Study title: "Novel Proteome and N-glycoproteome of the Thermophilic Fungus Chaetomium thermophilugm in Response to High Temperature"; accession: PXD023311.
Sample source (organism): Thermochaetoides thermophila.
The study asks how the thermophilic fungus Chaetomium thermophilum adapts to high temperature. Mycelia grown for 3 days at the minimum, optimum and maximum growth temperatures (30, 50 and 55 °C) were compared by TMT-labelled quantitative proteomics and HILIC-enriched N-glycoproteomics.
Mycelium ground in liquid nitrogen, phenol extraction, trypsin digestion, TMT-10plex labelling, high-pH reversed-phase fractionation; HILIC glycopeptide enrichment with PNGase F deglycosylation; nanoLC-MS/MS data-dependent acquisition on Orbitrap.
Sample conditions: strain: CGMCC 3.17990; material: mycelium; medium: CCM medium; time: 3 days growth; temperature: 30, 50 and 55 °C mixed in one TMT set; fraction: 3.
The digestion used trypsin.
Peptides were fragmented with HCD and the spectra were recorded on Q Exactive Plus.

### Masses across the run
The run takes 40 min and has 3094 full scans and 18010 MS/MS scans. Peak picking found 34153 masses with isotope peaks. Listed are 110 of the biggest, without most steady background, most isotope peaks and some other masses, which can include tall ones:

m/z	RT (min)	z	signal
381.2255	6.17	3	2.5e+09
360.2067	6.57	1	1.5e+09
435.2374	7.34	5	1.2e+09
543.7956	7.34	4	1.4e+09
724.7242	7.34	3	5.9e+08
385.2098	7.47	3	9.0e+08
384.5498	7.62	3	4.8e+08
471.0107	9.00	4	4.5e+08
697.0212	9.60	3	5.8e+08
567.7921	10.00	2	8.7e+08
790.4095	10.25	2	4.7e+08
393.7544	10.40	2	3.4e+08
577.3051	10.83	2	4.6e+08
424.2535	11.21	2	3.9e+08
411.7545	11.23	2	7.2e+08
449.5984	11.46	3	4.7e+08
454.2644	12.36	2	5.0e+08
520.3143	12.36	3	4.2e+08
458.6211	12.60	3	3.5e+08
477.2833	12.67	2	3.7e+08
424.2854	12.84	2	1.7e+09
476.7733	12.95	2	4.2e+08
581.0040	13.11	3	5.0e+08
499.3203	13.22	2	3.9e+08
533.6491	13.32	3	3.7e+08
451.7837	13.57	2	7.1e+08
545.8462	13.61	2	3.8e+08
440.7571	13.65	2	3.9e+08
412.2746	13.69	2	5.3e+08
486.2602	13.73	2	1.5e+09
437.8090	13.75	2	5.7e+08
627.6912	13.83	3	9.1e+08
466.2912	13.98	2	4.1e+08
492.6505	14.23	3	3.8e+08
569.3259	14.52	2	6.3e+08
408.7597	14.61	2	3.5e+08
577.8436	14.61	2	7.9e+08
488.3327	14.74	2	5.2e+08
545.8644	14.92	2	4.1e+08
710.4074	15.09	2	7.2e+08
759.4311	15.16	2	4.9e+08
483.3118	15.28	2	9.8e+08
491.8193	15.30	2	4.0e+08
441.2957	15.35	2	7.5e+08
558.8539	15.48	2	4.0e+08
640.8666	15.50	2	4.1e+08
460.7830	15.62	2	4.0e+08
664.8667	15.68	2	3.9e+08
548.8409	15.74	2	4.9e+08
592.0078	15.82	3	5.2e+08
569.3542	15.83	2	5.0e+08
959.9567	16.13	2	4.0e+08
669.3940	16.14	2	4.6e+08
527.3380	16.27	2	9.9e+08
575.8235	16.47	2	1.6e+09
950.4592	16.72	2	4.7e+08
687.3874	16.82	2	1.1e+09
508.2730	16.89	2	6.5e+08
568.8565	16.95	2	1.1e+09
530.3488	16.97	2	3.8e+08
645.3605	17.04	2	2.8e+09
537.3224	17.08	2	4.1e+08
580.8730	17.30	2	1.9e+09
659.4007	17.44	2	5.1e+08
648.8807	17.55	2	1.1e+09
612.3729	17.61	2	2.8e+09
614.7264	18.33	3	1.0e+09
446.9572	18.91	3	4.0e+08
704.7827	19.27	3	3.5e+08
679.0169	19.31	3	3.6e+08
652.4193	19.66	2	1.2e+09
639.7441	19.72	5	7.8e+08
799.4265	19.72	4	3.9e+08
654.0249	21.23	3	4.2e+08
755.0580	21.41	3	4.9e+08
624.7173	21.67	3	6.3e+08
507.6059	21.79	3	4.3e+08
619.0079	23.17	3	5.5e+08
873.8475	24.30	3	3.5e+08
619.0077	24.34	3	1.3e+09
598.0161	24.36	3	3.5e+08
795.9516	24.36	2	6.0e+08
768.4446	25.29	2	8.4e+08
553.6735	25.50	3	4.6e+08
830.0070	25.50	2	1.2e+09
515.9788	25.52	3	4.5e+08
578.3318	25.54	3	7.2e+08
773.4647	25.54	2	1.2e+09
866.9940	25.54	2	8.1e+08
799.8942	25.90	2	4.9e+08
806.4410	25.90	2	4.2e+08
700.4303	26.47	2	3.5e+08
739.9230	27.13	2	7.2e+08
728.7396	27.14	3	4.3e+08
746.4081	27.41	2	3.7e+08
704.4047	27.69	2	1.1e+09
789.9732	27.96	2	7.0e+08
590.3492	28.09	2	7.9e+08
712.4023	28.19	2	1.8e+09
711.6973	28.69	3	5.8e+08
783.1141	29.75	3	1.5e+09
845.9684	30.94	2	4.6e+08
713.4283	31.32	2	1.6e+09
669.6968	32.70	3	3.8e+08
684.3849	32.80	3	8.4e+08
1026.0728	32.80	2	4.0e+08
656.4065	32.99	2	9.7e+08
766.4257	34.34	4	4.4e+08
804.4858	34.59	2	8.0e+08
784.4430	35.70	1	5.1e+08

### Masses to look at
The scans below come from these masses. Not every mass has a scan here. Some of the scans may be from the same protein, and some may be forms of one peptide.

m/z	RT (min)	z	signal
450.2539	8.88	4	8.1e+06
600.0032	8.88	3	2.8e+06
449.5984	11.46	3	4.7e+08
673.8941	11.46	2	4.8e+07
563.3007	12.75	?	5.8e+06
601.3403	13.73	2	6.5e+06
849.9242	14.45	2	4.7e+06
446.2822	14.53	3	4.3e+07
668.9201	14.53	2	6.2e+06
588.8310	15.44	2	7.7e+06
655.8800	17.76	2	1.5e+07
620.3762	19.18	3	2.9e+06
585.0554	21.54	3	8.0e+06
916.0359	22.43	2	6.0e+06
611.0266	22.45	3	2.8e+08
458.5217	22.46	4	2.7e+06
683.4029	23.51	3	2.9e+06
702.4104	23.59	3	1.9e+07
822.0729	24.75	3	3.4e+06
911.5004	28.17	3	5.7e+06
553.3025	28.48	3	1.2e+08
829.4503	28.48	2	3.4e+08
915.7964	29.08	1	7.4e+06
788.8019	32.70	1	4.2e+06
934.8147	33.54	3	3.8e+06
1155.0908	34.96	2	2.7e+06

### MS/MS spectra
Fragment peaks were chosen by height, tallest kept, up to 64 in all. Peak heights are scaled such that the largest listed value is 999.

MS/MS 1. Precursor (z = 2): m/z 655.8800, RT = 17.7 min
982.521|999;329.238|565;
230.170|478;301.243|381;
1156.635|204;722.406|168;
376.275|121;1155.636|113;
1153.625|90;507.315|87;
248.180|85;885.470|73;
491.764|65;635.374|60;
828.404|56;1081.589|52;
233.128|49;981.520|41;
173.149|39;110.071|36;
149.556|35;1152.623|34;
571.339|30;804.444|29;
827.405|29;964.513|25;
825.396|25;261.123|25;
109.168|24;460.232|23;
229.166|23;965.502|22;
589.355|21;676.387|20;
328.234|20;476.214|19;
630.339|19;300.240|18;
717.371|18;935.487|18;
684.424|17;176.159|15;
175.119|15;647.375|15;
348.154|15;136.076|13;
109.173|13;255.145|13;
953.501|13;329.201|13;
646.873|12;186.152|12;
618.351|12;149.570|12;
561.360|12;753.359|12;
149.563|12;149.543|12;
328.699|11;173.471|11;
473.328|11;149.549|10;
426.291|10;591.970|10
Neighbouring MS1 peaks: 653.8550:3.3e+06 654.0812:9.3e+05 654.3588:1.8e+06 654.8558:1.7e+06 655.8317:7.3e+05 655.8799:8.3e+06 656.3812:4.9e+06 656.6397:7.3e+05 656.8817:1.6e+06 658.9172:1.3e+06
Peak annotations:
imm(Y)	136.08
tag ion	230.17
PY-CO internal	233.13
PY internal	261.12
a1	301.24
b1	329.24
PYS internal	348.15
y1	376.28
b2	426.29
PYSQ internal	476.21
y6++	491.76
y2	507.32
a3	561.36
b3-H2O	571.34
b3	589.36
y3-NH3	618.35
y3	635.37
precursor-H2O++	646.87
precursor-H2O++ isotope	647.38
b4	676.39
y4	722.41
b5	804.44
y5	885.47
b6	935.49
y6-H2O	964.51
y6-NH3	965.50
y6	982.52
Call: [TMT6plex]-VPYSQMK[TMT6plex]
Conf.: 99%
Lower-ranked matches: n/a
Protein: NAD-dependent epimerase/dehydratase domain-containing protein (CTHT_0041370, G0SA86, Chaetomium thermophilum)

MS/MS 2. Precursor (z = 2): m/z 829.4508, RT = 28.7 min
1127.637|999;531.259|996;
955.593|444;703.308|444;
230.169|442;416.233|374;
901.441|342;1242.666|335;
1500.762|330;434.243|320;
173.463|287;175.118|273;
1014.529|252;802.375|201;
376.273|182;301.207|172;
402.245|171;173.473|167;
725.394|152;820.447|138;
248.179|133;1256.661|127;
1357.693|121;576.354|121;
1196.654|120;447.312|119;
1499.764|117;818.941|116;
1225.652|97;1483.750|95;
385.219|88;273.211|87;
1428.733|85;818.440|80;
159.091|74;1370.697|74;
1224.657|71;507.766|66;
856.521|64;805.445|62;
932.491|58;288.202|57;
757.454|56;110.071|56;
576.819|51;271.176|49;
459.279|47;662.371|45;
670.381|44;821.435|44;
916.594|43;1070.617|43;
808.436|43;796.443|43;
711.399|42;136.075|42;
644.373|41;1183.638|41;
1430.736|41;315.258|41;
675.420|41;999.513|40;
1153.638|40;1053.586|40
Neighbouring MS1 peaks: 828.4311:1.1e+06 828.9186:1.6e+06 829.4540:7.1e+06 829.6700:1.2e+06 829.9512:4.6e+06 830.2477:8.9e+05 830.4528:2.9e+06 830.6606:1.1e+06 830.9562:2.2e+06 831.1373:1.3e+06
Peak annotations:
y1	175.12
tag ion	230.17
y2-NH3	271.18
a1	273.21
y2	288.20
b1	301.21
y3-NH3	385.22
y3	402.25
b2	416.23
b3	531.26
y5	644.37
b5	703.31
y6	757.45
b6	802.38
precursor-H2O++	820.45
y7	856.52
b7	901.44
y8	955.59
b8	1014.53
y9-NH3	1053.59
y9	1070.62
y10	1127.64
y11-H2O	1224.66
y11-H2O isotope	1225.65
y11	1242.67
b10	1256.66
y12	1357.69
b11	1370.70
Call: [TMT6plex]-ADN[Deamidated]GDVVLLENLR
Conf.: 99%
Lower-ranked matches: n/a
Protein: Phosphoglycerate kinase (CTHT_0037370, G0S7X8, Chaetomium thermophilum)

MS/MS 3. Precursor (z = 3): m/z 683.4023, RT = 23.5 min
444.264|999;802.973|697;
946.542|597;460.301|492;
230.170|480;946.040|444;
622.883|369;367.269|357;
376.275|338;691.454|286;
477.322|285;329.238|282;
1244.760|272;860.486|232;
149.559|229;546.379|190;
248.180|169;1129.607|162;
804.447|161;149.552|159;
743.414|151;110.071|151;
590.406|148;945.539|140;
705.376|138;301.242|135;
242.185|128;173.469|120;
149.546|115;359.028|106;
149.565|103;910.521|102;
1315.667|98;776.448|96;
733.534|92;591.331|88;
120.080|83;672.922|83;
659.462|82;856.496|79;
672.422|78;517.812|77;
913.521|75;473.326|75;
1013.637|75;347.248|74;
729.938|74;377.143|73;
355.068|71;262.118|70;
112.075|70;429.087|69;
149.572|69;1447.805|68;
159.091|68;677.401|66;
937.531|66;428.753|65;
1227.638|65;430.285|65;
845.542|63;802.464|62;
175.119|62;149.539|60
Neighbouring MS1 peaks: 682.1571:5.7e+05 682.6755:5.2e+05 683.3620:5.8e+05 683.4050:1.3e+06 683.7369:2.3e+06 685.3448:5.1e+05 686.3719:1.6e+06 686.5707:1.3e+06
Peak annotations:
imm(F)	120.08
tag ion	230.17
FN internal	262.12
a1	301.24
b1	329.24
y2++	367.27
y1	376.28
DFN internal	377.14
b2	444.26
y4++	460.30
y5++	517.81
b3	591.33
y7++	622.88
y8++	672.42
y8++ isotope	672.92
precursor-H2O+++	677.40
b4	705.38
y2	733.53
a5	776.45
y10++	802.97
b5	804.45
y11++	860.49
b8	1129.61
y7	1244.76
b10	1315.67
Call: [TMT6plex]-VDFNVPLDADK[TMT6plex]K[TMT6plex]
Conf.: 99%
Lower-ranked matches: n/a
Protein: Phosphoglycerate kinase (CTHT_0037370, G0S7X8, Chaetomium thermophilum)

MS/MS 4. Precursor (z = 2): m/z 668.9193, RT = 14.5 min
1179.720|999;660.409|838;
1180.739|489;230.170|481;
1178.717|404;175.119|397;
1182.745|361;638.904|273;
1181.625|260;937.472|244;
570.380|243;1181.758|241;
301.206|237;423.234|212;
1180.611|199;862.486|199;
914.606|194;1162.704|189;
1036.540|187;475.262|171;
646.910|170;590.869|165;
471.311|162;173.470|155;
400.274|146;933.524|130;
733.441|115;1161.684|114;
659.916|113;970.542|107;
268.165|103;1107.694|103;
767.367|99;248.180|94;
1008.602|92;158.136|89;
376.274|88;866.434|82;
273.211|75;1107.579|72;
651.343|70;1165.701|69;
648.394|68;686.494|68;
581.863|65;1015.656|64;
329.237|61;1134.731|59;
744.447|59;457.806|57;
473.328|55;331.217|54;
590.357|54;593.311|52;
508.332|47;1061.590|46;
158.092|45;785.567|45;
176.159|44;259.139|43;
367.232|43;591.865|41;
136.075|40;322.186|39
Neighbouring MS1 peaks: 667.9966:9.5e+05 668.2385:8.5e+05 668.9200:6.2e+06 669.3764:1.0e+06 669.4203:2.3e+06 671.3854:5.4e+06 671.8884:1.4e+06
Peak annotations:
y1-NH3	158.09
y1	175.12
tag ion	230.17
y2	322.19
b1	329.24
y3	423.23
b4++	457.81
b5++	508.33
b6++	581.86
y5	651.34
precursor-H2O++	659.92
precursor-NH3++	660.41
b2	686.49
b3	785.57
b4	914.61
y6	1008.60
b5	1015.66
Call: [TMT6plex]-VK[TMT6plex]VETFR
Conf.: 99%
Lower-ranked matches: n/a
Protein: Inositol-1-monophosphatase (CTHT_0038440, G0S8K8, Chaetomium thermophilum)

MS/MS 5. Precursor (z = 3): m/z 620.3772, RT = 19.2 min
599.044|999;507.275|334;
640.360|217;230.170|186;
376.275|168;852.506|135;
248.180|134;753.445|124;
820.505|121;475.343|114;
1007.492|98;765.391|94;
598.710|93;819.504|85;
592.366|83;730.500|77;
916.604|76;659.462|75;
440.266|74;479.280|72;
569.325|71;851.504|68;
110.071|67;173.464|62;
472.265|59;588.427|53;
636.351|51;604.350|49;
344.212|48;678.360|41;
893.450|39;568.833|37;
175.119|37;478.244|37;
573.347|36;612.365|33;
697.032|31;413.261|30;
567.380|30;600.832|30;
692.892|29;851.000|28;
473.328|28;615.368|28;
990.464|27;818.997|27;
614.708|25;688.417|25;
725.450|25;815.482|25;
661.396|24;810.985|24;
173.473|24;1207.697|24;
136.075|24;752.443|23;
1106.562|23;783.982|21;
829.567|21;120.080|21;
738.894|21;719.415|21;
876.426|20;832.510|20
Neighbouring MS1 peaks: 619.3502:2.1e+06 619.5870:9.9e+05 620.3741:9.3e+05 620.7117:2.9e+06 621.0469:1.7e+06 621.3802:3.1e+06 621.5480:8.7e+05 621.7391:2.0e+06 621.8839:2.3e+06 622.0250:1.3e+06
Peak annotations:
tag ion	230.17
y1	376.28
b6++	472.27
y2	475.34
b3-NH3	567.38
y3	588.43
precursor-CH4SO+++	599.04
b9++	600.83
b10++	636.35
y4	659.46
b11++	692.89
y5	730.50
y6	829.57
y7	916.60
b10-CH4SO	1207.70
Call: [TMT6plex]-VVRPM[Oxidation]DSVAAIVK[TMT6plex]
Conf.: 99%
Lower-ranked matches: n/a
Protein: Uncharacterized protein (CTHT_0014990, G0S1V7, Chaetomium thermophilum)

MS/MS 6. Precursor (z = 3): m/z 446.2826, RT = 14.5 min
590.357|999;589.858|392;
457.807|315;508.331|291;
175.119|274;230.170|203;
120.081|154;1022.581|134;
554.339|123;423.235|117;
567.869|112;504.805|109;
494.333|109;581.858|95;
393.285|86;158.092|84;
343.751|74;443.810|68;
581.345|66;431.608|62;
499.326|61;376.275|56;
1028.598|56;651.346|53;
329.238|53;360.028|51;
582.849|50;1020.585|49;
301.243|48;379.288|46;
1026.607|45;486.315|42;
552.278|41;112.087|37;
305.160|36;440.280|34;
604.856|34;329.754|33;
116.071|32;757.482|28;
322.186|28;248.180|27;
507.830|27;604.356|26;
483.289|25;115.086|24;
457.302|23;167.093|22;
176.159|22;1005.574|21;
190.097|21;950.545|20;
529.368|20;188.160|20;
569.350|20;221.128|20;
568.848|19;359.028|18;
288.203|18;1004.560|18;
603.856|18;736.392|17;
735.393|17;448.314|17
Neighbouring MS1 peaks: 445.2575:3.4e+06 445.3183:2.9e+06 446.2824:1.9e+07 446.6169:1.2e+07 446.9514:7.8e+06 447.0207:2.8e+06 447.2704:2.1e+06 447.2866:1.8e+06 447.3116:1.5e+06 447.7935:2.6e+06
The same neutral mass as scan 4, in a different charge state and at about the same time. The peaks in common include that scan's b1, b4++, b5++, y1, y2, y3 and y5.
Peak annotations:
imm(R-NH3)	112.09
imm(F)	120.08
y1-NH3	158.09
y1	175.12
tag ion	230.17
a1	301.24
y2-NH3	305.16
y2	322.19
b1	329.24
b2++	343.75
b3++	393.29
y3	423.24
precursor-H2O+++	440.28
b4++	457.81
b5-H2O++	499.33
y6++	504.81
b5++	508.33
y4	552.28
y5	651.35
Call: [TMT6plex]-VK[TMT6plex]VETFR
Conf.: 99%
Lower-ranked matches: n/a
Protein: Inositol-1-monophosphatase (CTHT_0038440, G0S8K8, Chaetomium thermophilum)

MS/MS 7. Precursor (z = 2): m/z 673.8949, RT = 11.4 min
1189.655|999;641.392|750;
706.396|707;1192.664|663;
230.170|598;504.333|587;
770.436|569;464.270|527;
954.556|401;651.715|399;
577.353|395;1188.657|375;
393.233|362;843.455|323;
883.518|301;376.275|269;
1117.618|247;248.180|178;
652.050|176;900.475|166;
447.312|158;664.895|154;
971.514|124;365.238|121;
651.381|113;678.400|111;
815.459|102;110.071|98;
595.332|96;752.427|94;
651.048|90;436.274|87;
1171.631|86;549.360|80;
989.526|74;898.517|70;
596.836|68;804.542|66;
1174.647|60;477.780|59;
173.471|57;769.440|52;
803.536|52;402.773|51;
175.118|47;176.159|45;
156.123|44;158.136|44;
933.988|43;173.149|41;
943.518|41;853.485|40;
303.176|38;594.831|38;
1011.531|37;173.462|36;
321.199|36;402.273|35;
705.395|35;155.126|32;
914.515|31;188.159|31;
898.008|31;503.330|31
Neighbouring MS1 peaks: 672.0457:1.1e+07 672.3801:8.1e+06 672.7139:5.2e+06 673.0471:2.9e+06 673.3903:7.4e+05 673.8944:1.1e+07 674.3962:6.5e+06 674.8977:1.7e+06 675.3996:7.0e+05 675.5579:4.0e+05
Peak annotations:
imm(H)	110.07
tag ion	230.17
y4++	321.20
a1	365.24
y1	376.28
b1	393.23
a2	436.27
y2	447.31
b2	464.27
y7++	477.78
y3	504.33
a3	549.36
b3	577.35
y4	641.39
precursor-H2O++	664.90
a4	678.40
b4	706.40
y5-H2O	752.43
y5	770.44
a5	815.46
b5	843.46
y6	883.52
b6	900.48
a7	943.52
y7	954.56
b7	971.51
Call: [TMT6plex]-YAIEHGAK[TMT6plex]
Conf.: 99%
Lower-ranked matches: n/a
Protein: Phosphoglycerate kinase (CTHT_0037370, G0S7X8, Chaetomium thermophilum)

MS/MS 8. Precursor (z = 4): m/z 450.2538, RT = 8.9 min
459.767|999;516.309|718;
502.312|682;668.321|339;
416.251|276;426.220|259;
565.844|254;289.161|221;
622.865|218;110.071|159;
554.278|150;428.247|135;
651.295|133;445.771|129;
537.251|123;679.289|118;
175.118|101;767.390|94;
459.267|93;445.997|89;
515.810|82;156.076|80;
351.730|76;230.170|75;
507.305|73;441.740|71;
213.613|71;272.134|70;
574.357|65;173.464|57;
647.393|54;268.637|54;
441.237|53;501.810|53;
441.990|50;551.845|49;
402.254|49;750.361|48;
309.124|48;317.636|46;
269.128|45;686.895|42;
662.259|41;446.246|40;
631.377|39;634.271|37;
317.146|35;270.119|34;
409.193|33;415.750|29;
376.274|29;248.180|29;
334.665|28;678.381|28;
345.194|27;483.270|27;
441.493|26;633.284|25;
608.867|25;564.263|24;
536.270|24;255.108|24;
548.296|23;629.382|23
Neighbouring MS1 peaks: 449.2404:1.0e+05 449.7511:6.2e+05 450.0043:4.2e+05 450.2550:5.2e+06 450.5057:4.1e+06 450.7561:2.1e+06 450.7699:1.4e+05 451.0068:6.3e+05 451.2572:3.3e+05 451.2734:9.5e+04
Peak annotations:
imm(H)	110.07
y1	175.12
y3++	213.61
tag ion	230.17
y4-NH3++	269.13
y2-NH3	272.13
y2	289.16
y5++	334.67
b1	345.19
b2++	351.73
y3-NH3	409.19
b3++	416.25
y3	426.22
precursor-NH3++++	446.00
precursor-NH3++++ isotope	446.25
b4++	459.77
b5-H2O++	507.31
b5++	516.31
y4-H2O	536.27
y4-NH3	537.25
y4	554.28
b6++	565.84
b7++	622.87
y5-NH3	651.30
y5	668.32
b8-NH3++	678.38
b8++	686.90
y6-NH3	750.36
y6	767.39
Call: [TMT6plex]-DK[TMT6plex]ESIVNQHNR
Conf.: 99%
Lower-ranked matches: n/a
Protein: Sorting nexin MVP1 (CTHT_0072190, G0SFU7, Chaetomium thermophilum)

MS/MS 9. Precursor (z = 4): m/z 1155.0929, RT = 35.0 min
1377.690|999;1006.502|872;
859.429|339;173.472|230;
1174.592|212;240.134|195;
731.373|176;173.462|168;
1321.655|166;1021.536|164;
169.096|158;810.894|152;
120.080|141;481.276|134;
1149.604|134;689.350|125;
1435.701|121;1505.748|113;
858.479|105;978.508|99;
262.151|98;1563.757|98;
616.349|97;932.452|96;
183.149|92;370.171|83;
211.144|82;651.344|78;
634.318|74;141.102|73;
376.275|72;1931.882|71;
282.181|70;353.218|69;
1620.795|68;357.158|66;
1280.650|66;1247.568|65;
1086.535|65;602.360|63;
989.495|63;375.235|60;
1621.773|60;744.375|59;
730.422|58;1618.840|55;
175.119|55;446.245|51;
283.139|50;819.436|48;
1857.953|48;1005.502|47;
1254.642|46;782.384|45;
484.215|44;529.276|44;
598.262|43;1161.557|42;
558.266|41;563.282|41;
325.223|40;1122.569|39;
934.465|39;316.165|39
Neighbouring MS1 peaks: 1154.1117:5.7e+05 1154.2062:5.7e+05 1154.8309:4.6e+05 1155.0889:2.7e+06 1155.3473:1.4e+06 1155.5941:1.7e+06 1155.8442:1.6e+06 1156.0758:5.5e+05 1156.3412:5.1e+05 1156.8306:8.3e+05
Peak annotations:
imm(F)	120.08
PA-CO internal	141.10
PA internal	169.10
y1	175.12
PL-CO internal	183.15
PL internal	211.14
APA internal	240.13
y2	262.15
PLA internal	282.18
QGP internal	283.14
FPA internal	316.17
LAPA internal	353.22
QPM internal	357.16
ANSP internal	370.17
y3	375.24
b2	446.25
PAALQ internal	481.28
PAFNQ internal	558.27
y5	602.36
b4	616.35
y11++	689.35
y6	730.42
b5	731.37
y12-H2O++	744.38
y7	858.48
b6	859.43
a7	978.51
b7	1006.50
y8	1021.54
b8-NH3	1086.54
y9	1149.60
b9	1174.59
y10	1280.65
b10	1321.66
y11	1377.69
b11	1435.70
y12	1505.75
b12	1563.76
y13	1618.84
b13	1620.80
y16	1857.95
Call: [TMT6plex]-TDGIDQFPAFNQGPLFNP[Oxidation]ANSPLAPAALQPMQYQQNLLSR isolated at M+2
Conf.: 30%
Lower-ranked matches: [TMT6plex]-TDGIDQFPAFNQGPLFNPANSP[Oxidation]LAPAALQPMQYQQNLLSR isolated at M+2 (prob. 30%); [TMT6plex]-TDGIDQFPAFNQGP[Oxidation]LFNPANSPLAPAALQPMQYQQNLLSR isolated at M+2 (prob. 25%); [TMT6plex]-TDGIDQFPAFNQGPLFNPANSPLAP[Oxidation]AALQPMQYQQNLLSR isolated at M+2 (prob. 5%)
Too few site-determining ions to place the modification firmly.
Protein: RNA binding protein (CTHT_0023360, G0S4S5, Chaetomium thermophilum)

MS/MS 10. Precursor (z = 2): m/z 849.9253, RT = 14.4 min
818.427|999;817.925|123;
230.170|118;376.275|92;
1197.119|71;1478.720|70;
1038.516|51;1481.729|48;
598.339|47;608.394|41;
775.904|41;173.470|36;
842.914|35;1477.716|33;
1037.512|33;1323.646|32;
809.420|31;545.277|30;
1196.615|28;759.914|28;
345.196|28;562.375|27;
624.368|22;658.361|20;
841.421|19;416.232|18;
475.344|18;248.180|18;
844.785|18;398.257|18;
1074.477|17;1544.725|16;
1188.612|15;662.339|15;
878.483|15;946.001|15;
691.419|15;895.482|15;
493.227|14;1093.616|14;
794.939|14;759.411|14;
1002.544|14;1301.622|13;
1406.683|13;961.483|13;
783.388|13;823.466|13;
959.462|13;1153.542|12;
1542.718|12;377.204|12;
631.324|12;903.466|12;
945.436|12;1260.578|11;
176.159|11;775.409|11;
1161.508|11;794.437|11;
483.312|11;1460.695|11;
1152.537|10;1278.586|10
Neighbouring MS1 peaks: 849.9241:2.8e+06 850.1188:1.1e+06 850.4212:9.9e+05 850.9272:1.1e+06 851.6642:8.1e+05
Peak annotations:
tag ion	230.17
y1	376.28
b1	377.20
y2	475.34
b3-CH4SO	483.31
y3	562.38
b4-CH4SO	598.34
b4	662.34
y4	691.42
precursor-CH4SO++	817.93
precursor-NH3++	841.42
y7	1037.51
y8	1152.54
y8 isotope	1153.54
Call: [TMT6plex]-M[Oxidation]GLDC[Carbamidomethyl]GEESVK[TMT6plex]
Conf.: 90%
Lower-ranked matches: n/a
Protein: Phosphoglycerate kinase (CTHT_0037370, G0S7X8, Chaetomium thermophilum)

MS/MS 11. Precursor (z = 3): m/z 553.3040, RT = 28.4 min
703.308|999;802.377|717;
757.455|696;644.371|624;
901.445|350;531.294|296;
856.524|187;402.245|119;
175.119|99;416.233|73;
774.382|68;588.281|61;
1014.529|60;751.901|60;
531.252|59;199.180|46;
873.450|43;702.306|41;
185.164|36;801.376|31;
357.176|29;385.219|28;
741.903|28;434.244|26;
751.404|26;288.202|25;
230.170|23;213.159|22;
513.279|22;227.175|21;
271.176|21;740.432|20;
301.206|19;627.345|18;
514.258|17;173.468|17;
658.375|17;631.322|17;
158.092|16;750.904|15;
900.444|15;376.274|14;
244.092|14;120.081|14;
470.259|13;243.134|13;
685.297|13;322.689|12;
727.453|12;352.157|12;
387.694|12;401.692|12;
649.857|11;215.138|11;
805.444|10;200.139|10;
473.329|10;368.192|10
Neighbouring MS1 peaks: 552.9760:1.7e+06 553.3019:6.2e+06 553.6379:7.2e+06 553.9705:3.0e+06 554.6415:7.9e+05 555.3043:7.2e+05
The same neutral mass as scan 2, in a different charge state and at about the same time. The peaks in common include that scan's b7, b8, y1, y2, y3, y5, y6 and y7.
Peak annotations:
y1-NH3	158.09
y1	175.12
VL-CO internal	185.16
LL-CO internal	199.18
VL internal	213.16
LE-CO internal	215.14
LL internal	227.18
tag ion	230.17
LE internal	243.13
EN internal	244.09
y2-NH3	271.18
y2	288.20
b1	301.21
y5++	322.69
LEN internal	357.18
y3-NH3	385.22
y3	402.25
b2	416.23
LLEN internal	470.26
y4-H2O	513.28
y4-NH3	514.26
b4	588.28
y5-NH3	627.35
y5	644.37
b5-H2O	685.30
b5	703.31
y6-NH3	740.43
y6	757.46
a6	774.38
b6	802.38
y7	856.52
a7	873.45
b7	901.45
b8	1014.53
Call: [TMT6plex]-ADN[Deamidated]GDVVLLENLR
Conf.: 99%
Lower-ranked matches: n/a
Protein: Phosphoglycerate kinase (CTHT_0037370, G0S7X8, Chaetomium thermophilum)

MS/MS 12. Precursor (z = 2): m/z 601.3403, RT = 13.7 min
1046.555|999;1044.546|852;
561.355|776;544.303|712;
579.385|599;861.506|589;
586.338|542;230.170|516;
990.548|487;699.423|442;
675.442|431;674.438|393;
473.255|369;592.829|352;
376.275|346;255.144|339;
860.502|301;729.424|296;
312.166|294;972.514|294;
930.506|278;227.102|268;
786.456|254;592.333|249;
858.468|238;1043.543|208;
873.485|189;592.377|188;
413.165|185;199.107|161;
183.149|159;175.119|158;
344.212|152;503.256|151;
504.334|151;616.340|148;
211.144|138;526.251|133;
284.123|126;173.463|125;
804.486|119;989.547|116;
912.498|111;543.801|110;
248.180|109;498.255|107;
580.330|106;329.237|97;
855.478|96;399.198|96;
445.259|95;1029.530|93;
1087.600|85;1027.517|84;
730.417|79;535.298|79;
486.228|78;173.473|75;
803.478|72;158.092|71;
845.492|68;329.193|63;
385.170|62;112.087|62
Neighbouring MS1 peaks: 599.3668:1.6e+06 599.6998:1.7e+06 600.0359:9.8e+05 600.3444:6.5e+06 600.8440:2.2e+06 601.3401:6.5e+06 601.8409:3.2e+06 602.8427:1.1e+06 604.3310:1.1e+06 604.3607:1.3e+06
Peak annotations:
imm(R-NH3)	112.09
y1-NH3	158.09
y1	175.12
tag ion	230.17
y2-NH3	255.14
y3-NH3	312.17
y3	329.19
b1	344.21
y4-NH3	399.20
a2	445.26
b2	473.26
y5-NH3	486.23
y5	503.26
b3	586.34
precursor-H2O++	592.33
precursor-NH3++	592.83
y6	616.34
b4	699.42
y7	729.42
b5	786.46
a6	845.49
b6-H2O	855.48
y8	858.47
b6	873.49
b7-H2O	912.50
b7	930.51
Call: [TMT6plex]-NELISSGPR
Conf.: 99%
Lower-ranked matches: n/a
Protein: non-specific serine/threonine protein kinase (CTHT_0054760, G0SBT9, Chaetomium thermophilum)

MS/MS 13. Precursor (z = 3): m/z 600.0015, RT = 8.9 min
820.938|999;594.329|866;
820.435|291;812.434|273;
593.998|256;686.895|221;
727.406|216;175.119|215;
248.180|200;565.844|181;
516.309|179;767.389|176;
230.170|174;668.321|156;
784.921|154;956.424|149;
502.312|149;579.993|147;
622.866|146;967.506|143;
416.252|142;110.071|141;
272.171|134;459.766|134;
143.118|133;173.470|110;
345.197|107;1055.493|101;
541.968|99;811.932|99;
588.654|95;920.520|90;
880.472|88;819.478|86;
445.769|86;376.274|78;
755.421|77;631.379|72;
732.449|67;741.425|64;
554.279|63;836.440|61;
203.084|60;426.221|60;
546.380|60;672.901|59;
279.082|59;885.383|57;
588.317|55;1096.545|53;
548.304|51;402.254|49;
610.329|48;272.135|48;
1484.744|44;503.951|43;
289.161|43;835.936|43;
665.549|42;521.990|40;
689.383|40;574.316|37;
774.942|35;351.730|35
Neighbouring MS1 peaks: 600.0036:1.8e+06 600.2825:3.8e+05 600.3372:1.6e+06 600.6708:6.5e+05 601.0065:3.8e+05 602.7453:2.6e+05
Same neutral mass as scan 8, in a different charge state and at about the same time. The peaks in common include scan 8's b7++, b8++, y1, y2, y3, y4, y5 and y6.
Peak annotations:
imm(H)	110.07
y1	175.12
tag ion	230.17
y2-NH3	272.14
y2	289.16
b1	345.20
b2++	351.73
b3++	416.25
y3	426.22
b4++	459.77
b5++	516.31
y4	554.28
b6++	565.84
precursor-H2O+++	594.00
precursor-NH3+++	594.33
b7++	622.87
y5	668.32
b8++	686.90
y10++	727.41
b9++	755.42
y6	767.39
y7	880.47
y8	967.51
y9	1096.55
Call: [TMT6plex]-DK[TMT6plex]ESIVNQHNR
Conf.: 99%
Lower-ranked matches: n/a
Protein: Sorting nexin MVP1 (CTHT_0072190, G0SFU7, Chaetomium thermophilum)

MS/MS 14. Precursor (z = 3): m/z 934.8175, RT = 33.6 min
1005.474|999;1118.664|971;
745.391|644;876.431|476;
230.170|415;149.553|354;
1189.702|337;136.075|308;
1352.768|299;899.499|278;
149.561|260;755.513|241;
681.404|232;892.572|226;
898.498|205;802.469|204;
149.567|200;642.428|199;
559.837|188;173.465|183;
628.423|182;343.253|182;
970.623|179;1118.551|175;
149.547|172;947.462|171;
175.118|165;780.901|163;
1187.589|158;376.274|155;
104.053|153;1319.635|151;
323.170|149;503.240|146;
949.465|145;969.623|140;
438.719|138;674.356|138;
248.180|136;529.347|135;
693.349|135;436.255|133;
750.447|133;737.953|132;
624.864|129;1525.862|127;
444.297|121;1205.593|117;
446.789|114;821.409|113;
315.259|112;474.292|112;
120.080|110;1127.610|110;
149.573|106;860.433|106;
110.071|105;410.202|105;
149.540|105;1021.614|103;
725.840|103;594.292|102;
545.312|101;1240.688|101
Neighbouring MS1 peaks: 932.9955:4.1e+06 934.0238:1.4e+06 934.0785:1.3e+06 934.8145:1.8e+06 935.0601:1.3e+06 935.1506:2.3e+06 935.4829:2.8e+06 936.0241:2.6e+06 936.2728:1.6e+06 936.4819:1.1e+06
Peak annotations:
imm(M)	104.05
imm(H)	110.07
imm(Y)	136.08
y1	175.12
tag ion	230.17
y7++	446.79
y4	529.35
b3	545.31
y9++	559.84
y5	642.43
b4	674.36
b5	745.39
y6	755.51
b6	876.43
y7	892.57
b7	1005.47
y8	1021.61
b8	1118.55
y9	1118.66
b9-H2O	1187.59
y10	1189.70
b9	1205.59
b10	1319.64
y11	1352.77
Call: [TMT6plex]-TVDEAMEISNMYAPEHLILQLR
Conf.: 99%
Lower-ranked matches: n/a
Protein: Histidine biosynthesis trifunctional protein (CTHT_0060690, G0SF38, Chaetomium thermophilum)

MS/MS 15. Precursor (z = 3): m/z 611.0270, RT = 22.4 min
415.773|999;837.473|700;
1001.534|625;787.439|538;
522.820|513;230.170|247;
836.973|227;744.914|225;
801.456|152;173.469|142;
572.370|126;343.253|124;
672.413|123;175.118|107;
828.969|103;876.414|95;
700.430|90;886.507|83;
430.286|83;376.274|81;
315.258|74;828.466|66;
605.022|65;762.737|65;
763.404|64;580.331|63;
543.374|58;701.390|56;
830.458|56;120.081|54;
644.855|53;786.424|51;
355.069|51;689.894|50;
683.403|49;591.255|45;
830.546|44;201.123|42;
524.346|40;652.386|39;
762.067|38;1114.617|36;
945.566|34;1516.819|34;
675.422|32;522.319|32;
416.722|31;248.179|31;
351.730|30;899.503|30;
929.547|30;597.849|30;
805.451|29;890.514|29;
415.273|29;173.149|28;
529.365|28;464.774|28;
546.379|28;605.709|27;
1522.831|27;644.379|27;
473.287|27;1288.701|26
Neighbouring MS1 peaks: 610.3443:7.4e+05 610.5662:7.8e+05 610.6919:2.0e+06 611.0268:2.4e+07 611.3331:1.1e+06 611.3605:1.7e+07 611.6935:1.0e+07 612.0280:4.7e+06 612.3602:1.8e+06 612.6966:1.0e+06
Peak annotations:
y1	175.12
SI internal	201.12
tag ion	230.17
a1	315.26
b1	343.25
y5++	415.77
b2	430.29
y6-NH3++	464.77
y6++	473.29
y7++	522.82
b3	543.37
y3-NH3	572.37
y8++	580.33
precursor-H2O+++	605.02
y9++	644.86
b4	672.41
y4-NH3	700.43
y10++	701.39
y11++	744.91
b5	787.44
y5	830.55
b6	886.51
y6	945.57
b7	1001.53
b8	1114.62
y9	1288.70
Call: [TMT6plex]-LSIEDVDLQGK[TMT6plex]R
Conf.: 99%
Lower-ranked matches: n/a
Protein: Phosphoglycerate kinase (CTHT_0037370, G0S7X8, Chaetomium thermophilum)

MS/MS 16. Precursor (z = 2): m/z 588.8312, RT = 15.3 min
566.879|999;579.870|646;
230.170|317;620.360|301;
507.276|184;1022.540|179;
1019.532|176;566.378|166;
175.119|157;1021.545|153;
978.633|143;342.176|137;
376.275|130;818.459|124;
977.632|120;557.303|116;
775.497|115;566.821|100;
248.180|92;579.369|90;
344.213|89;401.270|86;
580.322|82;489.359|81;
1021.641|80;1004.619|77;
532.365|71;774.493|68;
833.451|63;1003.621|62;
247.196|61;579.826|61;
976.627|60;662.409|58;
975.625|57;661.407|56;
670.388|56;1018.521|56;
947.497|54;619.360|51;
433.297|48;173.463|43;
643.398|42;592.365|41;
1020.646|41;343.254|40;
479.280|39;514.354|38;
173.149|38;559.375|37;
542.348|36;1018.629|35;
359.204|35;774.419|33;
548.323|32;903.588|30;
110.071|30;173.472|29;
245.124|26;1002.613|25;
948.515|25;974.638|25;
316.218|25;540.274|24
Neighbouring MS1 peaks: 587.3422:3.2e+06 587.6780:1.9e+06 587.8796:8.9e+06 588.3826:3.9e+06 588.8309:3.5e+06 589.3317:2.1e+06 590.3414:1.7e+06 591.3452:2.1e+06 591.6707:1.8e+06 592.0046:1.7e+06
Peak annotations:
y1	175.12
tag ion	230.17
y2-NH3	245.12
a1	316.22
y3-NH3	342.18
b1	344.21
y3	359.20
a2	479.28
b2	507.28
y5-NH3	540.27
y5	557.30
precursor-H2O++	579.83
precursor-NH3++	580.32
a3	592.37
b3	620.36
y6	670.39
b5	818.46
y7	833.45
Call: [TMT6plex]-NYLPTPSR
Conf.: 95%
Lower-ranked matches: n/a
Protein: RNA binding protein (CTHT_0023360, G0S4S5, Chaetomium thermophilum)

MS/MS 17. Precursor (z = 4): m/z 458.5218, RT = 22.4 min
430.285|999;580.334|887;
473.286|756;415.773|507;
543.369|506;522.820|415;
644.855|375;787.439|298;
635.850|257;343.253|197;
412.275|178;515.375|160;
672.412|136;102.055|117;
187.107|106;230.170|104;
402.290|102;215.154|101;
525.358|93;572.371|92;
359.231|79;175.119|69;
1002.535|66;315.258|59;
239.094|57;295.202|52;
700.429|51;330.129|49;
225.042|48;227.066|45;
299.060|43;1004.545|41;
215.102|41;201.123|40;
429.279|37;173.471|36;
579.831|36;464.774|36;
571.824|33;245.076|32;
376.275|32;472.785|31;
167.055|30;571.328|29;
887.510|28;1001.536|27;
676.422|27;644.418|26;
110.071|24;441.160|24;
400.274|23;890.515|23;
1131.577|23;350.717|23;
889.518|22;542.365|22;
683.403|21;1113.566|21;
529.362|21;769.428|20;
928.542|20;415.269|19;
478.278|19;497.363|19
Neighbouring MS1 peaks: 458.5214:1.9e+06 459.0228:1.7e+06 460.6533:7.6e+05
Same neutral mass as scan 15, at another charge and at about the same time. Shared peaks include scan 15's b5, b7, y1, y5++, y6++, y7++, y8++ and y9++.
Peak annotations:
imm(E)	102.06
y1	175.12
DV-CO internal	187.11
SI internal	201.12
DV internal	215.10
ED-H2O internal	227.07
tag ion	230.17
ED internal	245.08
y3++	295.20
a1	315.26
DVD internal	330.13
b1	343.25
y4-NH3++	350.72
y4++	359.23
a2	402.29
b2-H2O	412.28
y5++	415.77
b2	430.29
y6-NH3++	464.77
y6++	473.29
a3	515.38
y7++	522.82
b3-H2O	525.36
b3	543.37
y8-H2O++	571.33
y8-NH3++	571.82
y3-NH3	572.37
y8++	580.33
y9-H2O++	635.85
a4	644.42
y9++	644.86
b4	672.41
y4-NH3	700.43
b5-H2O	769.43
b5	787.44
y6-NH3	928.54
b7	1001.54
Call: [TMT6plex]-LSIEDVDLQGK[TMT6plex]R
Conf.: 99%
Lower-ranked matches: n/a
Protein: Phosphoglycerate kinase (CTHT_0037370, G0S7X8, Chaetomium thermophilum)

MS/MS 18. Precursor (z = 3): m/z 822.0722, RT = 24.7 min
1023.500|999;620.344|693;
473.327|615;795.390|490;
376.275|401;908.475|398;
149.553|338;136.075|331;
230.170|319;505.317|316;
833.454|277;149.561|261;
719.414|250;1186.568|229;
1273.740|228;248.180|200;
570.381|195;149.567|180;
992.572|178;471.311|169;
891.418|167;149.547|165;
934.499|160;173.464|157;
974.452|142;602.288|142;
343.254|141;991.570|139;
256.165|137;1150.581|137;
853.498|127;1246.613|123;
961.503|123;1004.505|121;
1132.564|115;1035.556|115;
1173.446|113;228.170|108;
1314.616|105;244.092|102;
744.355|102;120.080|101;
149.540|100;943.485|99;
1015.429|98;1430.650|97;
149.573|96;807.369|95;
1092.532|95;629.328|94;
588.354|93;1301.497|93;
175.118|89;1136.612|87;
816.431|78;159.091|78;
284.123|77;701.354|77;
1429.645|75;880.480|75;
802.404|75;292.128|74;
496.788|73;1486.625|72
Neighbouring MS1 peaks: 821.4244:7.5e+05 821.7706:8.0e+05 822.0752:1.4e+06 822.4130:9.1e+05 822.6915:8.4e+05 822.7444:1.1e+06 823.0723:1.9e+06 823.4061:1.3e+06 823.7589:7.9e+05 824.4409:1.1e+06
Peak annotations: -
Call: not identified

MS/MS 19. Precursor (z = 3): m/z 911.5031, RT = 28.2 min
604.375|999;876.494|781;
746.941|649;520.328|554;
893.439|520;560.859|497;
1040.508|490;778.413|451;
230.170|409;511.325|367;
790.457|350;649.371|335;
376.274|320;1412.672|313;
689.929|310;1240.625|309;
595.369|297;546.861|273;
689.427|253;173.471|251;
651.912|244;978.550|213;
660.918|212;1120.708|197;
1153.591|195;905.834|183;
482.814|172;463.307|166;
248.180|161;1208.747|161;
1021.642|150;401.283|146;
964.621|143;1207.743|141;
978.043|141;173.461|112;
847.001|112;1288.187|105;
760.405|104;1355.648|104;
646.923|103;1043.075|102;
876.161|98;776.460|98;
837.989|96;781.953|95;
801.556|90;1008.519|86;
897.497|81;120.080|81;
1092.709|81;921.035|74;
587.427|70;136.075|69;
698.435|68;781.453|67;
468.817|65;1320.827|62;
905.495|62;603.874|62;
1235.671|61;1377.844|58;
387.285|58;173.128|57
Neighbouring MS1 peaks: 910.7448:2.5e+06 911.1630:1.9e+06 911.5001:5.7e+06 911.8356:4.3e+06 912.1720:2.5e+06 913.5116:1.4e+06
Peak annotations:
imm(F)	120.08
imm(Y)	136.08
tag ion	230.17
y1	376.27
b3++	401.28
y2	463.31
b4++	482.81
b5++	511.33
y3	520.33
b6++	560.86
b1	587.43
b7-H2O++	595.37
b7++	604.38
y4	649.37
b8-H2O++	651.91
b8++	660.92
b9++	689.43
b9++ isotope	689.93
b10++	746.94
y5-H2O	760.41
y5	778.41
b11-H2O++	781.45
b11-H2O++ isotope	781.95
b11++	790.46
b3	801.56
b12-H2O++	837.99
b12++	847.00
y6	893.44
precursor-H2O+++	905.50
precursor-NH3+++	905.83
b4	964.62
b14++	978.04
b14++ isotope	978.55
b5	1021.64
y7	1040.51
a6	1092.71
b6	1120.71
y8	1153.59
b7	1207.74
b7 isotope	1208.75
y9	1240.63
b8	1320.83
y10	1355.65
b9	1377.84
y11	1412.67
Call: [TMT6plex]-K[TMT6plex]TLYGVSIGN[Deamidated]SLFDEEGSK[TMT6plex]
Conf.: 99%
Lower-ranked matches: n/a
Protein: Phosphoglycerate kinase (CTHT_0037370, G0S7X8, Chaetomium thermophilum)

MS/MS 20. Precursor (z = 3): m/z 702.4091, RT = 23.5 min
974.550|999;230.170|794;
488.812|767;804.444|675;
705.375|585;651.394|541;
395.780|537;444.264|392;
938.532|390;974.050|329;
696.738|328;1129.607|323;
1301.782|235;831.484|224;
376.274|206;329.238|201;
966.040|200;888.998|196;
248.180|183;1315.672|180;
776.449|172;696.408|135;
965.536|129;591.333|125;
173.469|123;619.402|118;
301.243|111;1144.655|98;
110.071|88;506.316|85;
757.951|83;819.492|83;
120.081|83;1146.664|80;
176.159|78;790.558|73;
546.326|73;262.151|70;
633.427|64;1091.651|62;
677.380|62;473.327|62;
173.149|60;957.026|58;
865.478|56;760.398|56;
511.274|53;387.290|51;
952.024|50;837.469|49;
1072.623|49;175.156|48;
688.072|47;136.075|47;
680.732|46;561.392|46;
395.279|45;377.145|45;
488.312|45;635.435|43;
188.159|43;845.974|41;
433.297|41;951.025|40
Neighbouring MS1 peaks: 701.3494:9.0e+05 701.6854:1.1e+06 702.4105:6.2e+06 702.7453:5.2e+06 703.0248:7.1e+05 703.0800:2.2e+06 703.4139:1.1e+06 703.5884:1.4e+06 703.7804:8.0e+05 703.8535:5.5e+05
Relative to scan 3, the neutral mass is about 57.02 Da heavier. Shared peaks include scan 3's b1, b2, b3, b4, b5, b8 and y1. Moved by the same mass, divided by the ion's charge: that scan's y4++ to 488.81, y5++ to 546.33, y7 to 1301.78, y7++ to 651.39, y10++ to 831.48.
Peak annotations:
imm(F)	120.08
tag ion	230.17
a1	301.24
b1	329.24
y1	376.27
DFN internal	377.15
b2	444.26
y4++	488.81
y5++	546.33
b3	591.33
y7++	651.39
a4	677.38
precursor-H2O+++	696.41
precursor-NH3+++	696.74
b4	705.38
y9++	757.95
a5	776.45
b5	804.44
y10++	831.48
b11++	865.48
y11++	889.00
y5	1091.65
b8	1129.61
y7	1301.78
Call: [TMT6plex]-VDFNVPLDAD[Carbamidomethyl]K[TMT6plex]K[TMT6plex]
Conf.: 70%
Lower-ranked matches: n/a
Protein: Phosphoglycerate kinase (CTHT_0037370, G0S7X8, Chaetomium thermophilum), if the peptide is right

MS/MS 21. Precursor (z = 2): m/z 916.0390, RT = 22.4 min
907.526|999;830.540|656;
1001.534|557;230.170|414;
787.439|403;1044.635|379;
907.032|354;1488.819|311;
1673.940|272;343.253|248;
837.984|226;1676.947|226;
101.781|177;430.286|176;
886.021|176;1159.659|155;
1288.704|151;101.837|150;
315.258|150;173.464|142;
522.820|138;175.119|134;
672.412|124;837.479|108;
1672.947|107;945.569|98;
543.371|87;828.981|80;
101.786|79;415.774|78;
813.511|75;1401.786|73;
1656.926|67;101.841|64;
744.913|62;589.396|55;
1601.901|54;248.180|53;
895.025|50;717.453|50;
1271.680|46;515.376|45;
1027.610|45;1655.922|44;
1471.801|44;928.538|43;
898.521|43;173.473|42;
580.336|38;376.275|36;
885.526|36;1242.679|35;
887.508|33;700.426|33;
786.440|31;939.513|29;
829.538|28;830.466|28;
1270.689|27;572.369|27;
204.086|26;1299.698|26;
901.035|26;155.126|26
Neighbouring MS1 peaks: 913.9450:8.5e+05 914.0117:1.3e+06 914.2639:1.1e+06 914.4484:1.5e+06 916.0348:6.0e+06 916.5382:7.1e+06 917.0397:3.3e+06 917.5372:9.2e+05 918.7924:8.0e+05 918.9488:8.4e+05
Same neutral mass as scan 15, at another charge and at about the same time. The peaks in common include scan 15's b7, y1, y5, y6, y7++, y8++, y9 and y11++.
Peak annotations:
y1	175.12
tag ion	230.17
a1	315.26
b1	343.25
b2	430.29
a3	515.38
y7++	522.82
b3	543.37
y3-NH3	572.37
y8++	580.34
y3	589.40
b4	672.41
y4-NH3	700.43
y4	717.45
y11++	744.91
b5	787.44
y5-NH3	813.51
b11++	828.98
y5	830.54
precursor-H2O++	907.03
precursor-NH3++	907.53
y6-NH3	928.54
y6	945.57
b7	1001.53
y7-NH3	1027.61
y7	1044.64
y8	1159.66
b9	1242.68
y9-H2O	1270.69
y9-NH3	1271.68
y9	1288.70
b10	1299.70
y10	1401.79
y11-NH3	1471.80
y11	1488.82
Call: [TMT6plex]-LSIEDVDLQGK[TMT6plex]R
Conf.: 99%
Lower-ranked matches: n/a
Protein: Phosphoglycerate kinase (CTHT_0037370, G0S7X8, Chaetomium thermophilum)

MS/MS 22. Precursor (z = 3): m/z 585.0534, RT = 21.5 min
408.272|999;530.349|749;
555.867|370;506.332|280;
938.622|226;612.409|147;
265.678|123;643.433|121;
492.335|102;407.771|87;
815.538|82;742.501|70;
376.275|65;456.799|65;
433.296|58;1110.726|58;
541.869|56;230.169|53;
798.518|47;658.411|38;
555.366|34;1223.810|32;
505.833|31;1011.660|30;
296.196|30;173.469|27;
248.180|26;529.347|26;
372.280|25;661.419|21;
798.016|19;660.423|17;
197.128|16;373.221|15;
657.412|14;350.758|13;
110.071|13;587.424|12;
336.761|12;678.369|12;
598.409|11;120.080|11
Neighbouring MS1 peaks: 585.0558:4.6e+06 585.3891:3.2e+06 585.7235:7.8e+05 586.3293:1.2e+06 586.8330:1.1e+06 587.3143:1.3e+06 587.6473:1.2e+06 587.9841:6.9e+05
Peak annotations:
PV internal	197.13
tag ion	230.17
y3++	265.68
PVV internal	296.20
b2++	350.76
y1	376.28
b3++	408.27
y2	433.30
b4++	456.80
b5++	506.33
y3	530.35
b6++	555.87
b1	587.42
b7++	612.41
y4	643.43
y5	742.50
b3-NH3	798.52
b3	815.54
y7	938.62
b5	1011.66
b6	1110.73
b7	1223.81
Call: [TMT6plex]-K[TMT6plex]LDPVVIPGK[TMT6plex]
Conf.: 99%
Lower-ranked matches: n/a
Protein: Mediator of RNA polymerase II transcription subunit 16 (MED16, G0SEV7, Chaetomium thermophilum)

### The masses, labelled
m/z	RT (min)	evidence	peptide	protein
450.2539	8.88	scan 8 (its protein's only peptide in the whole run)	[TMT6plex]-DK[TMT6plex]ESIVNQHNR	Sorting nexin MVP1 (G0SFU7) (rests on one peptide)
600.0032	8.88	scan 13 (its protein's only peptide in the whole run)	[TMT6plex]-DK[TMT6plex]ESIVNQHNR	Sorting nexin MVP1 (G0SFU7) (rests on one peptide)
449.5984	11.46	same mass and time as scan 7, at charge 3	[TMT6plex]-YAIEHGAK[TMT6plex]	Phosphoglycerate kinase (G0S7X8)
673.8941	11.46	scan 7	[TMT6plex]-YAIEHGAK[TMT6plex]	Phosphoglycerate kinase (G0S7X8)
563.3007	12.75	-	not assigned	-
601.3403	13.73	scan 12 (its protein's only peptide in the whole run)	[TMT6plex]-NELISSGPR	non-specific serine/threonine protein kinase (G0SBT9) (rests on one peptide)
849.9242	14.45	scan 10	[TMT6plex]-M[Oxidation]GLDC[Carbamidomethyl]GEESVK[TMT6plex]	Phosphoglycerate kinase (G0S7X8)
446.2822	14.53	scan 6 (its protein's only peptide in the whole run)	[TMT6plex]-VK[TMT6plex]VETFR	Inositol-1-monophosphatase (G0S8K8) (rests on one peptide)
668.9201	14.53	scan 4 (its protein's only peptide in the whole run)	[TMT6plex]-VK[TMT6plex]VETFR	Inositol-1-monophosphatase (G0S8K8) (rests on one peptide)
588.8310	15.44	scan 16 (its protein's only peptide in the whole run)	[TMT6plex]-NYLPTPSR	RNA binding protein (G0S4S5) (rests on one peptide)
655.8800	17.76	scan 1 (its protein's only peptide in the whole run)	[TMT6plex]-VPYSQMK[TMT6plex]	NAD-dependent epimerase/dehydratase domain-containing protein (G0SA86) (rests on one peptide)
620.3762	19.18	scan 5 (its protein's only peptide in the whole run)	[TMT6plex]-VVRPM[Oxidation]DSVAAIVK[TMT6plex]	Uncharacterized protein (G0S1V7) (rests on one peptide)
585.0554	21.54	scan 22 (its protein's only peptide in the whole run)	[TMT6plex]-K[TMT6plex]LDPVVIPGK[TMT6plex]	MED16 (rests on one peptide)
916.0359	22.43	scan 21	[TMT6plex]-LSIEDVDLQGK[TMT6plex]R	Phosphoglycerate kinase (G0S7X8)
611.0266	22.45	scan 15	[TMT6plex]-LSIEDVDLQGK[TMT6plex]R	Phosphoglycerate kinase (G0S7X8)
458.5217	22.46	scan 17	[TMT6plex]-LSIEDVDLQGK[TMT6plex]R	Phosphoglycerate kinase (G0S7X8)
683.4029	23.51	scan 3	[TMT6plex]-VDFNVPLDADK[TMT6plex]K[TMT6plex]	Phosphoglycerate kinase (G0S7X8)
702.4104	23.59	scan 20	[TMT6plex]-VDFNVPLDAD[Carbamidomethyl]K[TMT6plex]K[TMT6plex] (uncertain)	Phosphoglycerate kinase (G0S7X8), if the peptide is right
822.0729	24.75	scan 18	not assigned	-
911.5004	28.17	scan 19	[TMT6plex]-K[TMT6plex]TLYGVSIGN[Deamidated]SLFDEEGSK[TMT6plex]	Phosphoglycerate kinase (G0S7X8)
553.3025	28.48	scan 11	[TMT6plex]-ADN[Deamidated]GDVVLLENLR	Phosphoglycerate kinase (G0S7X8)
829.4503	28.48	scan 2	[TMT6plex]-ADN[Deamidated]GDVVLLENLR	Phosphoglycerate kinase (G0S7X8)
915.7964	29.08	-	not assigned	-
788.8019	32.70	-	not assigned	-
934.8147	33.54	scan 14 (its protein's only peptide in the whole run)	[TMT6plex]-TVDEAMEISNMYAPEHLILQLR	Histidine biosynthesis trifunctional protein (G0SF38) (rests on one peptide)
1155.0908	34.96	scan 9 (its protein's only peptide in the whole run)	[TMT6plex]-TDGIDQFPAFNQGPLFNP[Oxidation]ANSPLAPAALQPMQYQQNLLSR isolated at M+2 (site uncertain)	RNA binding protein (G0S4S5) (rests on one peptide)

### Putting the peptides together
- Scans 2, 3, 7, 10, 11, 15, 17, 19 and 21: 6 peptides of Phosphoglycerate kinase (CTHT_0037370, G0S7X8, Chaetomium thermophilum). These scans cover residues 7-18, 23-34, 50-57, 111-123, 246-264 and 312-322 of its 418 residues. Scan 20 may belong here too.
- Scans 9 and 16: 2 peptides of RNA binding protein (CTHT_0023360, G0S4S5, Chaetomium thermophilum). These scans cover residues 388-395 and 1033-1072 of its 1192 residues.